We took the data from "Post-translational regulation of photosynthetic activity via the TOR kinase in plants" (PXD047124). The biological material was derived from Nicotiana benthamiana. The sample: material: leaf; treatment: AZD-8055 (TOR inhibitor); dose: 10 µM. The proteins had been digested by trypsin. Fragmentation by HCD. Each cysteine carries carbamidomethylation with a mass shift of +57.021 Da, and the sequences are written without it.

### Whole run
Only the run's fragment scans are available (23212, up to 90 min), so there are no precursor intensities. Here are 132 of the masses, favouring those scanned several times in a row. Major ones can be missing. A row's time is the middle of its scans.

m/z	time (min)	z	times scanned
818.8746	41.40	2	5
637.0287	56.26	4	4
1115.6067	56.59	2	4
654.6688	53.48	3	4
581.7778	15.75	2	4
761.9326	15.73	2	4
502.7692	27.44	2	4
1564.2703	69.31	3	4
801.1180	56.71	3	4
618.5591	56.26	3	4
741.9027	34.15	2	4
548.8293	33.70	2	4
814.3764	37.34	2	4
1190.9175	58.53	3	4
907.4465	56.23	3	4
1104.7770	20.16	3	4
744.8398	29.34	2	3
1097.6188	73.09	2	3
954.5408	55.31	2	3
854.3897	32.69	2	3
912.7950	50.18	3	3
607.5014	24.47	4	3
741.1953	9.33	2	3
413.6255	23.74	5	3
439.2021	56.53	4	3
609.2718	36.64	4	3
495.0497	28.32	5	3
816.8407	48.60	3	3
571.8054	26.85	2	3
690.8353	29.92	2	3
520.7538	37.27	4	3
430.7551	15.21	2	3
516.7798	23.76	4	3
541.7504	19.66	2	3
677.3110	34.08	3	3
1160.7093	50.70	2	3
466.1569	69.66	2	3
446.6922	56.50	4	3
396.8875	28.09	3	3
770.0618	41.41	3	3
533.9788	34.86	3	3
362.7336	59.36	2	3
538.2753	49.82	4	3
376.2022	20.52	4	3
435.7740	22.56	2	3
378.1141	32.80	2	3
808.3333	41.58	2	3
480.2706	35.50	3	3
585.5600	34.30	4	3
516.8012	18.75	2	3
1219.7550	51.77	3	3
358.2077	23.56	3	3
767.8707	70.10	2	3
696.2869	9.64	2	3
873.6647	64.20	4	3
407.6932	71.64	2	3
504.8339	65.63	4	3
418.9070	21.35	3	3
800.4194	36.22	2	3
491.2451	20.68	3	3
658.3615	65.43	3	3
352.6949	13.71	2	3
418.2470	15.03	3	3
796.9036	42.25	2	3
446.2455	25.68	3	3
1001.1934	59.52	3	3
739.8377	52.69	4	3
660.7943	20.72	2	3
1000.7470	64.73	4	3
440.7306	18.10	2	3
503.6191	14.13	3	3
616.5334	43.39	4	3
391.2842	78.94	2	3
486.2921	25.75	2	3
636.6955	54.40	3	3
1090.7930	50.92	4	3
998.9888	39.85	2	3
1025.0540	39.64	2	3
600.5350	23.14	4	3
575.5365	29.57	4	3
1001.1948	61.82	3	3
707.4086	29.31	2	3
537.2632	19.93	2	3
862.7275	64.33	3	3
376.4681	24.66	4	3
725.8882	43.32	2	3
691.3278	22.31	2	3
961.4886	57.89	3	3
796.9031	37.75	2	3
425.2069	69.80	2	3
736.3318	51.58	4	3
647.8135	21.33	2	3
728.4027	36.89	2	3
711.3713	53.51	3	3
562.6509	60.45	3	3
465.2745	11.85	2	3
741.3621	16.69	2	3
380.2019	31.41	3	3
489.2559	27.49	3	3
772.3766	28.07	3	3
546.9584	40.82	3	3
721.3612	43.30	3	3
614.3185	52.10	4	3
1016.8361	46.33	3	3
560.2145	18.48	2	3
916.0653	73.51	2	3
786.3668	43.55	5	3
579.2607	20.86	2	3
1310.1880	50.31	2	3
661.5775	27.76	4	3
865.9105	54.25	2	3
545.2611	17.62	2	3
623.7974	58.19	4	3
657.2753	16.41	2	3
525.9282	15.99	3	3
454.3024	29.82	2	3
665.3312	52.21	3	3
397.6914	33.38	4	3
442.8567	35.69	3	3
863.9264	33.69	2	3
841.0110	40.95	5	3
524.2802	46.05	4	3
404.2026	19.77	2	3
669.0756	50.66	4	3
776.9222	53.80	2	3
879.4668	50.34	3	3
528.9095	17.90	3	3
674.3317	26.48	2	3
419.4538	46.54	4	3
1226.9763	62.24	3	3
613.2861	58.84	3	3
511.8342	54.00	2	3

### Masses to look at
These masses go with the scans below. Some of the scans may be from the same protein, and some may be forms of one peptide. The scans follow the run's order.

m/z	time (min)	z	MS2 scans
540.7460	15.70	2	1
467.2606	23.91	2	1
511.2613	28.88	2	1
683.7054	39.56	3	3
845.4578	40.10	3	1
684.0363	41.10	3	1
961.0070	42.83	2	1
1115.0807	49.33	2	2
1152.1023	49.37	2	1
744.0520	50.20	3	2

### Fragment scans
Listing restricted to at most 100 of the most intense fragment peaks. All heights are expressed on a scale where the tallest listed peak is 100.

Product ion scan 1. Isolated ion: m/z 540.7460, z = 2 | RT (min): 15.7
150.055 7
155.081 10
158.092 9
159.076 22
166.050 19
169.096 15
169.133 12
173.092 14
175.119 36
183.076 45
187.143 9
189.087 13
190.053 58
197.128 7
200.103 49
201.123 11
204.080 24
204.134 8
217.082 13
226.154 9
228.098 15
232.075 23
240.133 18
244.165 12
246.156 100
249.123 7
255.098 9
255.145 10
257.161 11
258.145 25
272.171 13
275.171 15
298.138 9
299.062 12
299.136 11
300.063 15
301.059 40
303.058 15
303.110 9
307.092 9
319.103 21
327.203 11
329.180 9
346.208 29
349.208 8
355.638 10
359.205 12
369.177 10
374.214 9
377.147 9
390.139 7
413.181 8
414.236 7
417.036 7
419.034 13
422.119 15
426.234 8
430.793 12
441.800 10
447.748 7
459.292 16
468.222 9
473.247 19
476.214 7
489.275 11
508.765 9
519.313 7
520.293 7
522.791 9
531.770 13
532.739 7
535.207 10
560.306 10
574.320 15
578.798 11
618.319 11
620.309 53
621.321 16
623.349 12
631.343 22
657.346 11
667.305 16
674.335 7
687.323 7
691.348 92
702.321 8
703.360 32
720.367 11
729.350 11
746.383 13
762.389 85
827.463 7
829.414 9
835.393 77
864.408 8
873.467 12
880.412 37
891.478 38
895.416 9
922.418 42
Candidate: SACAAFNSPR, probability 0.99
Identified fragments: y6 at 691.348, y7 at 762.389, y5 at 620.309, y8 at 922.418, y1 at 175.119, b2 at 159.076, b3 at 319.103, y4 at 473.247, y2 at 272.171, y3 at 359.205, int NSP at 299.136, y2-NH3 at 255.145, y1-NH3 at 158.092, int ACA at 303.110, b4 at 390.139, y6-NH3 at 674.335

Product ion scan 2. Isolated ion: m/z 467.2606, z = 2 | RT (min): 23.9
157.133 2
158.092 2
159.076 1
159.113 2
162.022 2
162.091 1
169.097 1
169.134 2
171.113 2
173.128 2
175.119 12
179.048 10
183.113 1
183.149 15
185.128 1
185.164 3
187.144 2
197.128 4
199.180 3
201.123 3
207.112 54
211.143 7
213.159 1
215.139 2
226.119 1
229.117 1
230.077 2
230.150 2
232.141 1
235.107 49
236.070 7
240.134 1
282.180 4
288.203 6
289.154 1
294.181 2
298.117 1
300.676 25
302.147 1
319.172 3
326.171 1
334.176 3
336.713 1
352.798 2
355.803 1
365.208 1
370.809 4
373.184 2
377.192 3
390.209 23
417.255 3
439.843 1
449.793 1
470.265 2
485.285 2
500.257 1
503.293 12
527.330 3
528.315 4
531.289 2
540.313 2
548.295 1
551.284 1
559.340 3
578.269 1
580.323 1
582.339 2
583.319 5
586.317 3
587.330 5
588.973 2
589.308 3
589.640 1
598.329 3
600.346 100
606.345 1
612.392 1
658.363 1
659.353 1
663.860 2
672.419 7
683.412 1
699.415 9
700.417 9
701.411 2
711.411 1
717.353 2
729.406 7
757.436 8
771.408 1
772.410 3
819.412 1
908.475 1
Candidate: SFVPIASGR, probability 0.99
Identified fragments: y6 at 600.346, a2 at 207.112, b2 at 235.107, y6++ at 300.676, y4 at 390.209, int PI-CO at 183.149, y1 at 175.119, y5 at 503.293, y7 at 699.415, int PI at 211.143, y6-NH3 at 583.319, int PIA at 282.180, int VP at 197.128, y3 at 319.172, b3 at 334.176, int IA-CO at 157.133, y5-H2O at 485.285, y6-H2O at 582.339, y1-NH3 at 158.092, int VP-CO at 169.134, y4-NH3 at 373.184, int IA at 185.128, int AS at 159.076, y2 at 232.141, y3-NH3 at 302.147

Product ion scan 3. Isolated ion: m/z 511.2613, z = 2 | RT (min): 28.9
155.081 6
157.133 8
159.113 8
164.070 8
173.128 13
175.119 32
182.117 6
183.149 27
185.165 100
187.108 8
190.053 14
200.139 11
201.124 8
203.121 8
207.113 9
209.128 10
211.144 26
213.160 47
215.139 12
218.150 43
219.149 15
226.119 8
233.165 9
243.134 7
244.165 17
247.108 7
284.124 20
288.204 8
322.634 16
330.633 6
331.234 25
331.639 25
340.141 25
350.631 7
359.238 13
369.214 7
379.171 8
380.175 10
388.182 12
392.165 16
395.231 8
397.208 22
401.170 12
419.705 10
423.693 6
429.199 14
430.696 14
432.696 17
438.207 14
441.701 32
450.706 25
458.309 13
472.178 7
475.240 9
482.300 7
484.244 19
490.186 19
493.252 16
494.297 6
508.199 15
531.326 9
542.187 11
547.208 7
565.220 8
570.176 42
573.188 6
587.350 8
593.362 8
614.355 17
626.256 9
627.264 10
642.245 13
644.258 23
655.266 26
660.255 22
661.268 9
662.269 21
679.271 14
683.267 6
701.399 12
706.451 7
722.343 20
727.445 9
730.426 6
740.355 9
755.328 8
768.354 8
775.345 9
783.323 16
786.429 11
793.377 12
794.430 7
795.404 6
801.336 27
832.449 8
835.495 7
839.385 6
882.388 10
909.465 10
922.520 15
Candidate: unknown

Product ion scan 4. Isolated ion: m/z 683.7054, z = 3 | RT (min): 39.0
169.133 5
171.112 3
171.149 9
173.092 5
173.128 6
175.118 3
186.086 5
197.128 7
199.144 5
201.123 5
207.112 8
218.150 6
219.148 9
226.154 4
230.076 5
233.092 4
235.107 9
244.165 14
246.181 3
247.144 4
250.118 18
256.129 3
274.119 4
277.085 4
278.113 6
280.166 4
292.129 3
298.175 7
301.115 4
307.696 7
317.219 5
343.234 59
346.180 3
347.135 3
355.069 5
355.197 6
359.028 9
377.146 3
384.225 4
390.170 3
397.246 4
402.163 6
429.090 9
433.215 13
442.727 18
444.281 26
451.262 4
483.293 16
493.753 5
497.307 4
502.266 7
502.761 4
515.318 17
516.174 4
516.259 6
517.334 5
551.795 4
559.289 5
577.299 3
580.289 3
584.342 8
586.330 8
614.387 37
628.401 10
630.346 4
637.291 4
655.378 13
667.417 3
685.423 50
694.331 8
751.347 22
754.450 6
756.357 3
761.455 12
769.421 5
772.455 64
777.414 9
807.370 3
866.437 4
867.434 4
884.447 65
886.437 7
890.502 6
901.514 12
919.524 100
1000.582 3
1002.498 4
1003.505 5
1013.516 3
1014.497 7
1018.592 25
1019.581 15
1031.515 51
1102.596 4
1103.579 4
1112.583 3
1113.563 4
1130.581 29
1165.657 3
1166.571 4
Candidate: KPSAVTANDFVFSGLATPVK, probability 0.99
Identified fragments: y9 at 919.524, b9 at 884.447, y8 at 772.455, y3 at 343.234, b10 at 1031.515, y7 at 685.423, b11 at 1130.581, y4 at 444.281, y10 at 1018.592, b9++ at 442.727, y5 at 515.318, b5 at 483.293, b7 at 655.378, y9-H2O at 901.514, y6 at 628.401, int FV-CO at 219.148, int FS at 235.107, int FS-CO at 207.112, b6 at 584.342, int PV at 197.128, b10-NH3 at 1014.497, int TPV at 298.175, b10++ at 516.259, int TAND at 402.163, int VT-CO at 173.128, y8-H2O at 754.450, int PSAV at 355.197, int ND at 230.076, int VT at 201.123, int AN at 186.086, int TA at 173.092, b8 at 769.421, int PV-CO at 169.133, y5-H2O at 497.307, int FSG-H2O at 274.119, int AND at 301.115, int TPV-H2O at 280.166, b11-NH3 at 1113.563, b2 at 226.154, b9-H2O isotope at 867.434, b4 at 384.225, y9-H2O++ at 451.262, b9-H2O at 866.437, int FV at 247.144, int NDF at 377.146, int FSG at 292.129, int PSA at 256.129, int AV at 171.112, y10-H2O at 1000.582, y2 at 246.181, y11 at 1165.657, b11-H2O at 1112.583, y7-H2O at 667.417

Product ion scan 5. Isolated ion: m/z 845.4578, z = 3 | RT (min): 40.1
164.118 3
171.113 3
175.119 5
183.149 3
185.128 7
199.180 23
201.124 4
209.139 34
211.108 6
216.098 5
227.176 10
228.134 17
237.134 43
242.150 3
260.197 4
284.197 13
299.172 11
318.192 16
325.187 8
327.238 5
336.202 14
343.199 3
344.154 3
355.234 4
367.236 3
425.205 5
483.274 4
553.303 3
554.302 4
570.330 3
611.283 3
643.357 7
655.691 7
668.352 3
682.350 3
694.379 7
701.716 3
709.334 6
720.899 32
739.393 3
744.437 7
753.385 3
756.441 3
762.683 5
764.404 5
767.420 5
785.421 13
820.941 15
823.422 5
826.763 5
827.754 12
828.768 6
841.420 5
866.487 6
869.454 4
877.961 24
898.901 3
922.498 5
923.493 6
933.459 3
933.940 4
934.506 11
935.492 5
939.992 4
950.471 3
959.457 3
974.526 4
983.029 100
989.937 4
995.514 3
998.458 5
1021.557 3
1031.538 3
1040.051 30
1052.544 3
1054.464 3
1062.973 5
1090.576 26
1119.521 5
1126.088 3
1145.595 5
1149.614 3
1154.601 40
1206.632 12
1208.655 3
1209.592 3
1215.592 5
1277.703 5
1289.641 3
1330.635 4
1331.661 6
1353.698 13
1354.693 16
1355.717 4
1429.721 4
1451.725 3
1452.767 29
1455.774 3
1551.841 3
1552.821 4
Candidate: LIGATNPLNAEPGTIRGDLAVQTGR, probability 0.99
Identified fragments: y19++ at 983.029, y23++ at 1154.601, y14++ at 720.899, y20++ at 1040.051, y21++ at 1090.576, y17++ at 877.961, a2 at 199.180, int LN at 228.134, y16++ at 820.941, b3 at 284.197, y15++ at 785.421, int LNA at 299.172, y18++ at 934.506, b2 at 227.176, int NPL at 325.187, int LA at 185.128, y7 at 744.437, y23-H2O++ at 1145.595, y1 at 175.119, a4 at 327.238, int TN at 216.098, y15-NH3 at 1552.821, y17-NH3++ at 869.454, b4 at 355.234, b6 at 570.330, int IG at 171.113, int GATN at 344.154, int IGAT at 343.199, y22++ at 1126.088, b6-NH3 at 553.303, int IGA at 242.150, y20-NH3++ at 1031.538

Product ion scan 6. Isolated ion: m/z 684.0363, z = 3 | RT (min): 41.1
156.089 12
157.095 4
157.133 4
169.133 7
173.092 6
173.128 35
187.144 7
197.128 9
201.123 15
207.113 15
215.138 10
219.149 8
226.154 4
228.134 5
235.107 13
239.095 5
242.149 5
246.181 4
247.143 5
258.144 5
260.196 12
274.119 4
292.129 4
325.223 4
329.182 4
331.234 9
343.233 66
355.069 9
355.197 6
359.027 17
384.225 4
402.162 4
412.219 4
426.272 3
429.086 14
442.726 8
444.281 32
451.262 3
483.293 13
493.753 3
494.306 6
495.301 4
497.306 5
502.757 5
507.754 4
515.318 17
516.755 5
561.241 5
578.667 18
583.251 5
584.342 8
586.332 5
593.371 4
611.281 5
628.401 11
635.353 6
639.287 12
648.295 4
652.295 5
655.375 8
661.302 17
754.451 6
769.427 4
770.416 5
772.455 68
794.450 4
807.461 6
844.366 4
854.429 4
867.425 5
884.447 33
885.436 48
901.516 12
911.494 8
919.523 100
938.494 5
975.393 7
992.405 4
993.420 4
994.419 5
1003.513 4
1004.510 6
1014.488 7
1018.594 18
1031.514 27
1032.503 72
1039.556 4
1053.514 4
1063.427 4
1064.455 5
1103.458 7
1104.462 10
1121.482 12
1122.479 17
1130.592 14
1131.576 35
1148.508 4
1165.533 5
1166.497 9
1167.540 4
Candidate: KPSAVTAN[+0.9840]DFVFSGLATPVK, probability 0.50; or KPSAVTANDFVFSGLATPVK isolated at M+1, probability 0.45
Identified fragments, assuming the first: y9 at 919.523, b10 at 1032.503, y8 at 772.455, y3 at 343.233, b9 at 885.436, int VT-CO at 173.128, b11 at 1131.576, y4 at 444.281, y10 at 1018.594, y5 at 515.318, int FS-CO at 207.113, int VT at 201.123, int FS at 235.107, b5 at 483.293, y9-H2O at 901.516, y6 at 628.401, int PV at 197.128, b7 at 655.375, int FV-CO at 219.149, b6 at 584.342, b10-H2O at 1014.488, int PV-CO at 169.133, int PSAV at 355.197, a10 at 1004.510, y8-H2O at 754.451, int TA at 173.092, b5++ at 242.149, int SAV at 258.144, b9-H2O at 867.425, b10++ at 516.755, int FV at 247.143, y5-H2O at 497.306, b4 at 384.225, int FSG-H2O at 274.119, b17++ at 854.429, b10-H2O++ at 507.754, y2 at 246.181, int SGLA at 329.182, y3-H2O at 325.223, b2 at 226.154, int FSG at 292.129, b3++ at 157.095, y4-H2O at 426.272, y9-H2O++ at 451.262

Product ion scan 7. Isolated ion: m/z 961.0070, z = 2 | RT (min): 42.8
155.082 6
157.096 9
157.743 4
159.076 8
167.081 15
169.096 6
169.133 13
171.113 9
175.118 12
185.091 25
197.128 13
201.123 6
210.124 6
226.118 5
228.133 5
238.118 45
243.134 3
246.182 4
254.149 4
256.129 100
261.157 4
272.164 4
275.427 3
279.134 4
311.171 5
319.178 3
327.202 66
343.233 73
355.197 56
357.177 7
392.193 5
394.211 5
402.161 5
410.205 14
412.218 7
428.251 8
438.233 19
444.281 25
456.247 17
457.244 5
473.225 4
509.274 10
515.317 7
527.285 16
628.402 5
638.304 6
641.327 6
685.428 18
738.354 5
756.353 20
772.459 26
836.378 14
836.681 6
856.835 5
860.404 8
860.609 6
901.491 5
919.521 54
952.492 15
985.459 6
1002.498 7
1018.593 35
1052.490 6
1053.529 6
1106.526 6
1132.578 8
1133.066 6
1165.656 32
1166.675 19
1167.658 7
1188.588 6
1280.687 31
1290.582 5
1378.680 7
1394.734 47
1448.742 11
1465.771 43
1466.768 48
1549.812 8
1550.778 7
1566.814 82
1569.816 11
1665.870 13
Against scan 4, this peptide measures about 128.09 Da lighter. Recurring here: that scan's y4, y5, y6, y7, y8, y9, y10 and y11. Shifted by that mass: scan 4's b4 to 256.129 (b3 here), b5 to 355.197 (b4 here), b6 to 456.247 (b5 here), b7 to 527.285 (b6 here), b8 to 641.327 (b7 here).
Candidate: PSAVTANDFVFSGLATPVK, probability 0.99
Identified fragments: b3 at 256.129, y15 at 1566.814, y3 at 343.233, a4 at 327.202, b4 at 355.197, y9 at 919.521, y14 isotope at 1466.768, y13 at 1394.734, b3-H2O at 238.118, y14 at 1465.771, y10 at 1018.593, y11 at 1165.656, y12 at 1280.687, y8 at 772.459, y4 at 444.281, b2 at 185.091, b8 at 756.353, b5-H2O at 438.233, y7 at 685.428, b5 at 456.247, b6 at 527.285, parent-NH3++ at 952.492, b2-H2O at 167.081, int PV-CO at 169.133, int PV at 197.128, y16 at 1665.870, y14-NH3 at 1448.742, b6-H2O at 509.274, int AV at 171.113, a2 at 157.096, y15-NH3 at 1549.812, a5 at 428.251, int SA at 159.076, y5 at 515.317, b10 at 1002.498, int VT at 201.123, b10-NH3 at 985.459, b7 at 641.327, y6 at 628.402, int FVF at 394.211, b8-H2O at 738.354, a3 at 228.133, int TAND at 402.161, y2 at 246.182

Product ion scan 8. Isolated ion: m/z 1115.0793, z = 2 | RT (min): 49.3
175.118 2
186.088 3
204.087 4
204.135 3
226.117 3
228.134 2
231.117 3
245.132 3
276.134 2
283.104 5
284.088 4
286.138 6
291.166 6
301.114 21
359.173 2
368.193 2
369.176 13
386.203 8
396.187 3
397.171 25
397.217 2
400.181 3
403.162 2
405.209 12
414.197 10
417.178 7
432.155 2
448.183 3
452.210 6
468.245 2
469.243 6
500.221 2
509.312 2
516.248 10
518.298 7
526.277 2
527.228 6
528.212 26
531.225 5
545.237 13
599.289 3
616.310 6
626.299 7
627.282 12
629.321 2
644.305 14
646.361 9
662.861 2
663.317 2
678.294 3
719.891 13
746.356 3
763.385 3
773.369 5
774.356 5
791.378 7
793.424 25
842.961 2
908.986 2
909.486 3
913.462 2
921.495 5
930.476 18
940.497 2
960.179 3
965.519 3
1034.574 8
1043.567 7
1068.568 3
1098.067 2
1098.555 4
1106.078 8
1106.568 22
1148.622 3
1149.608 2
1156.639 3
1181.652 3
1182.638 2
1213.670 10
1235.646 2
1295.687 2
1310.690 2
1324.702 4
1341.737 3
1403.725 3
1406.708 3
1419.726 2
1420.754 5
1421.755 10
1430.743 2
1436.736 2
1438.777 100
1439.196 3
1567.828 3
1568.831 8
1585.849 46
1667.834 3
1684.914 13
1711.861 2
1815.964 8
Candidate: QGDIMVFPQGLLHFQINSGK, probability 0.99
Identified fragments: y13 at 1438.777, y14 at 1585.849, b5-NH3 at 528.212, y7 at 793.424, b4-NH3 at 397.171, parent-NH3++ at 1106.568, b3 at 301.114, y8 at 930.476, b6 at 644.305, y13++ at 719.891, y15 at 1684.914, b5 at 545.237, b6-NH3 at 627.282, y4 at 405.209, y11 at 1213.670, b4 at 414.197, y13-NH3 at 1421.755, y6 at 646.361, y16 at 1815.964, a4 at 386.203, y14-NH3 at 1568.831, parent-H2O++ at 1106.078, y9 at 1043.567, b7 at 791.378, y5 at 518.298, b6-H2O at 626.299, int GDIM at 417.178, a6 at 616.310, y3 at 291.166, int GDI at 286.138, b5-H2O at 527.228, y13-H2O at 1420.754, b7-H2O at 773.369, b7-NH3 at 774.356, b3-H2O at 283.104, y12-NH3 at 1324.702, b3-NH3 at 284.088, y2 at 204.135, b4-H2O at 396.187, y14-H2O at 1567.828, int PQ at 226.117, int IM at 245.132, int MV at 231.117, a7 at 763.385, y12 at 1341.737, b2 at 186.088, y10 at 1156.639, y15++ at 842.961, int IN at 228.134, b13-NH3 at 1419.726, y6-NH3 at 629.321, int FQ at 276.134, int PQGLL at 509.312, b15 at 1711.861, b13 at 1436.736, y8-NH3 at 913.462, y12-NH3++ at 662.861, int LHFQ at 526.277

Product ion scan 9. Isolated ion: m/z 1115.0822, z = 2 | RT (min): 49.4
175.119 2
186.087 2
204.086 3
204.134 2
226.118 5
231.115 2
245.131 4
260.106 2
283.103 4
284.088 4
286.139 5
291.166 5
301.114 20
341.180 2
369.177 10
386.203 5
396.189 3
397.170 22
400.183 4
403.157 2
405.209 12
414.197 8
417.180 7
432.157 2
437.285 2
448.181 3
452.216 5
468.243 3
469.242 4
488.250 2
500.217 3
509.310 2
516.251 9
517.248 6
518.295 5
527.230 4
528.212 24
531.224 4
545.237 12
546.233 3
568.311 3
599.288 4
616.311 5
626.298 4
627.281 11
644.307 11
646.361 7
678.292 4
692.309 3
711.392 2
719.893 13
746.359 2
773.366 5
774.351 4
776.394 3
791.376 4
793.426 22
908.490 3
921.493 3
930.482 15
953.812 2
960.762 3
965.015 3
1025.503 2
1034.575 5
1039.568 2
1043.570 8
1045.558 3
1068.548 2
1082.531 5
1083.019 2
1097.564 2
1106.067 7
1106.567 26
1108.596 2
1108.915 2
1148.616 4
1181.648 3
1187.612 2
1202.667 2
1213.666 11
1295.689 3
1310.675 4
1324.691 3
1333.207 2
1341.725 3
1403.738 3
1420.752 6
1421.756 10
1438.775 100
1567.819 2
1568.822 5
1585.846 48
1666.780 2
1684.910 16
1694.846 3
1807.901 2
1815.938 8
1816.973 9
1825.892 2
The same precursor as scan 8 and at about the same time. Shared peaks include scan 8's y9, y11, y12, y13, y13++, y14, y15 and y16.
Candidate: QGDIMVFPQGLLHFQINSGK, probability 0.99
Identified fragments: y13 at 1438.775, y14 at 1585.846, parent-NH3++ at 1106.567, b5-NH3 at 528.212, y7 at 793.426, b4-NH3 at 397.170, b3 at 301.114, y15 at 1684.910, y8 at 930.482, y13++ at 719.893, b5 at 545.237, y4 at 405.209, b6-NH3 at 627.281, b6 at 644.307, y11 at 1213.666, y13-NH3 at 1421.756, y16 at 1815.938, b4 at 414.197, y9 at 1043.570, int GDIM at 417.180, parent-H2O++ at 1106.067, y6 at 646.361, y13-H2O at 1420.752, y14-NH3 at 1568.822, a6 at 616.311, a4 at 386.203, int GDI at 286.139, b7-H2O at 773.366, y3 at 291.166, int PQ at 226.118, y5 at 518.295, b6-H2O at 626.298, b7 at 791.376, b3-H2O at 283.103, b3-NH3 at 284.088, b5-H2O at 527.230, b7-NH3 at 774.351, int IM at 245.131, y12-NH3 at 1324.691, b15-NH3 at 1694.846, y16++ at 908.490, y17++ at 965.015, y12 at 1341.725, b4-H2O at 396.189, y7-NH3 at 776.394, y14-H2O at 1567.819, b16-NH3 at 1807.901, int PQGLL at 509.310, b2 at 186.087, int MV at 231.115, y2 at 204.134

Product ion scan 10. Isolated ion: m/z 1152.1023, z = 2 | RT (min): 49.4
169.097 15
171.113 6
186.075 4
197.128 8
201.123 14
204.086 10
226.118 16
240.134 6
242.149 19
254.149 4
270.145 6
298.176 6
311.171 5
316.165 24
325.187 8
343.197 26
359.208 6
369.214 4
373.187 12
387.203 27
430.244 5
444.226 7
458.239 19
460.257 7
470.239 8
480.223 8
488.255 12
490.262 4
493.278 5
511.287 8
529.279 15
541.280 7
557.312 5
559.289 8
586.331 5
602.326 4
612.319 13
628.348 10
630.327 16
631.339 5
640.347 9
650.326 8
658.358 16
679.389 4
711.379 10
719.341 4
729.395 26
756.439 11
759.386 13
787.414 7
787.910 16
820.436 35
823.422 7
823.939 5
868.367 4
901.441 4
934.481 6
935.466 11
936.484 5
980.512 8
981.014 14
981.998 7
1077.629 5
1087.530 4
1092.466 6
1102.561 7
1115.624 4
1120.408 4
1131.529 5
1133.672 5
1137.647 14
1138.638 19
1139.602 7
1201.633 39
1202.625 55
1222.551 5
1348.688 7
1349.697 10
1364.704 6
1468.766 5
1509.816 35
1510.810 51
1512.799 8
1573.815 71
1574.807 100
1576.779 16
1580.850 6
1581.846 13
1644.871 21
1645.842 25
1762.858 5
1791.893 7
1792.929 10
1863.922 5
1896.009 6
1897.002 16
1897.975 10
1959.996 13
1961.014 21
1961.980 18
Candidate: AAVTPAFAPQFPGLN[+0.9840]GLGISM[+15.9949]AR, probability 0.90; or AAVTPAFAPQ[+0.9840]FPGLNGLGISM[+15.9949]AR, probability 0.10
Identified fragments, assuming the first: y15 at 1574.807, y12 at 1202.625, y15-CH4SO at 1510.810, y8 at 820.436, int PAFA at 387.203, b8 at 729.395, b4 at 343.197, y16 at 1645.842, int PAF at 316.165, y19 at 1961.014, b3 at 242.149, b7 at 658.358, y19-CH4SO at 1897.002, y15++ at 787.910, y19++ at 981.014, y16-CH4SO at 1581.846, int PAFAPQ at 612.319, int PQF at 373.187, y9 at 935.466, y8-CH4SO at 756.439, y13 at 1349.697, b8-H2O at 711.379, y17 at 1792.929, b7-H2O at 640.347, int PQFP at 470.239, b6 at 511.287, y6 at 650.326, y4 at 480.223, b4-H2O at 325.187, y16++ at 823.422, int FAPQ at 444.226, int VTP at 298.176, int TPA at 270.145, y18 at 1863.922, b6-H2O at 493.278, b10-H2O at 936.484, y6-CH4SO at 586.331, int AVTP at 369.214

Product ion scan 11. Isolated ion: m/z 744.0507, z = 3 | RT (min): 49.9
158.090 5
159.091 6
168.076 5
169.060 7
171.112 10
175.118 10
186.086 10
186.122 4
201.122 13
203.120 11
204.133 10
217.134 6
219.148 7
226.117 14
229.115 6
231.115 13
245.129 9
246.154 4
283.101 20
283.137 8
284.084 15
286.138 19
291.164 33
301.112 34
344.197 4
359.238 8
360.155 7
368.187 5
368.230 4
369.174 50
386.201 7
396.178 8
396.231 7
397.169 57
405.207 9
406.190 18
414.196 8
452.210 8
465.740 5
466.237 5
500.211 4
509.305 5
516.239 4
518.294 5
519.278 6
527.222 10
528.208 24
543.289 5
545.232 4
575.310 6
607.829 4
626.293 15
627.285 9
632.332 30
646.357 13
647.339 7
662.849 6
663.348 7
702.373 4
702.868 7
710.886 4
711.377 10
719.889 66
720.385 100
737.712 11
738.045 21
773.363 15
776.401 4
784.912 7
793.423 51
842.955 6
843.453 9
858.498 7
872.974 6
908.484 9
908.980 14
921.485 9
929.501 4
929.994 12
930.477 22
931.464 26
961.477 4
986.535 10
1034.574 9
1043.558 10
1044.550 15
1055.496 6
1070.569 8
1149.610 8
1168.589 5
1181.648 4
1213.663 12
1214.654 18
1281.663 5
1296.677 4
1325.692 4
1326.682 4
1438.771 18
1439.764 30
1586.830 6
Candidate: QGDIMVFPQGLLHFQIN[+0.9840]SGK, probability 0.35; or QGDIMVFPQGLLHFQINSGK isolated at M+1, probability 0.30; or QGDIMVFPQGLLHFQ[+0.9840]INSGK, probability 0.05
Identified fragments, assuming the first: y13++ at 720.385, b4-NH3 at 397.169, b3 at 301.112, y3 at 291.164, y13 at 1439.764, y8 at 931.464, b5-NH3 at 528.208, parent-H2O+++ at 738.045, b3-H2O at 283.101, int GDI at 286.138, y4 at 406.190, y11 at 1214.654, y9 at 1044.550, b3-NH3 at 284.084, b7-H2O at 773.363, b6-H2O at 626.293, y16++ at 908.980, int PQ at 226.117, int MV at 231.115, int MV-CO at 203.120, b2 at 186.086, b5-H2O at 527.222, int GL at 171.112, y2 at 204.133, y13-H2O++ at 711.377, b6-NH3 at 627.285, int IM at 245.129, y15++ at 843.453, b4 at 414.196, int PQG at 283.137, y12-NH3++ at 663.348, y14-H2O++ at 784.912, y6 at 647.339, a4 at 386.201, b2-NH3 at 169.060, int DIM at 360.155, y12-H2O++ at 662.849, y14 at 1586.830, y5 at 519.278, b10-H2O at 1055.496, b11-H2O at 1168.589, y8++ at 466.237, b12-H2O at 1281.663, a2 at 158.090, b2-H2O at 168.076, int PQGLL at 509.305, y11++ at 607.829, int IMV at 344.197, b5 at 545.232, y12-NH3 at 1325.692, y2-H2O at 186.122, b17-H2O++ at 961.477, y7-H2O at 776.401

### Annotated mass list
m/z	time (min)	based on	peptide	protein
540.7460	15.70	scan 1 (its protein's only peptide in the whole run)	SACAAFNSPR	Thaumatin-like protein isoform X1 (A0A1U7X2K3) (rests on one peptide)
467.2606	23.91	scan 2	SFVPIASGR	Protein ASPARTIC PROTEASE IN GUARD CELL 2 (A0A1U7WVA9)
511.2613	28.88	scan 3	unknown	-
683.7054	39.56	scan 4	KPSAVTANDFVFSGLATPVK	Germin-like protein (A0A1U7WYB1)
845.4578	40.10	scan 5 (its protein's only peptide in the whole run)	LIGATNPLNAEPGTIRGDLAVQTGR	NDPK2 (rests on one peptide)
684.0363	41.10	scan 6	KPSAVTAN[+0.9840]DFVFSGLATPVK (uncertain)	Germin-like protein (A0A1U7WYB1)
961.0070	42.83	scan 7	PSAVTANDFVFSGLATPVK	Germin-like protein (A0A1U7WYB1)
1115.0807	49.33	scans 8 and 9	QGDIMVFPQGLLHFQINSGK	Germin-like protein (A0A1U7WYB1)
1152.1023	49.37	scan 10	AAVTPAFAPQFPGLN[+0.9840]GLGISM[+15.9949]AR (site uncertain)	Germin-like protein (A0A1U7WYB1)
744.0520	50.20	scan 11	QGDIMVFPQGLLHFQIN[+0.9840]SGK (only a guess)	Germin-like protein (A0A1U7WYB1), if the peptide is right

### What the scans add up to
- Scans 4, 6, 7, 8, 9 and 10: 4 peptides of Germin-like protein (LOC104233238, A0A1U7WYB1, Nicotiana sylvestris). These scans cover residues 41-60, 67-89 and 136-155 of its 210 residues. Scan 11 may belong here too.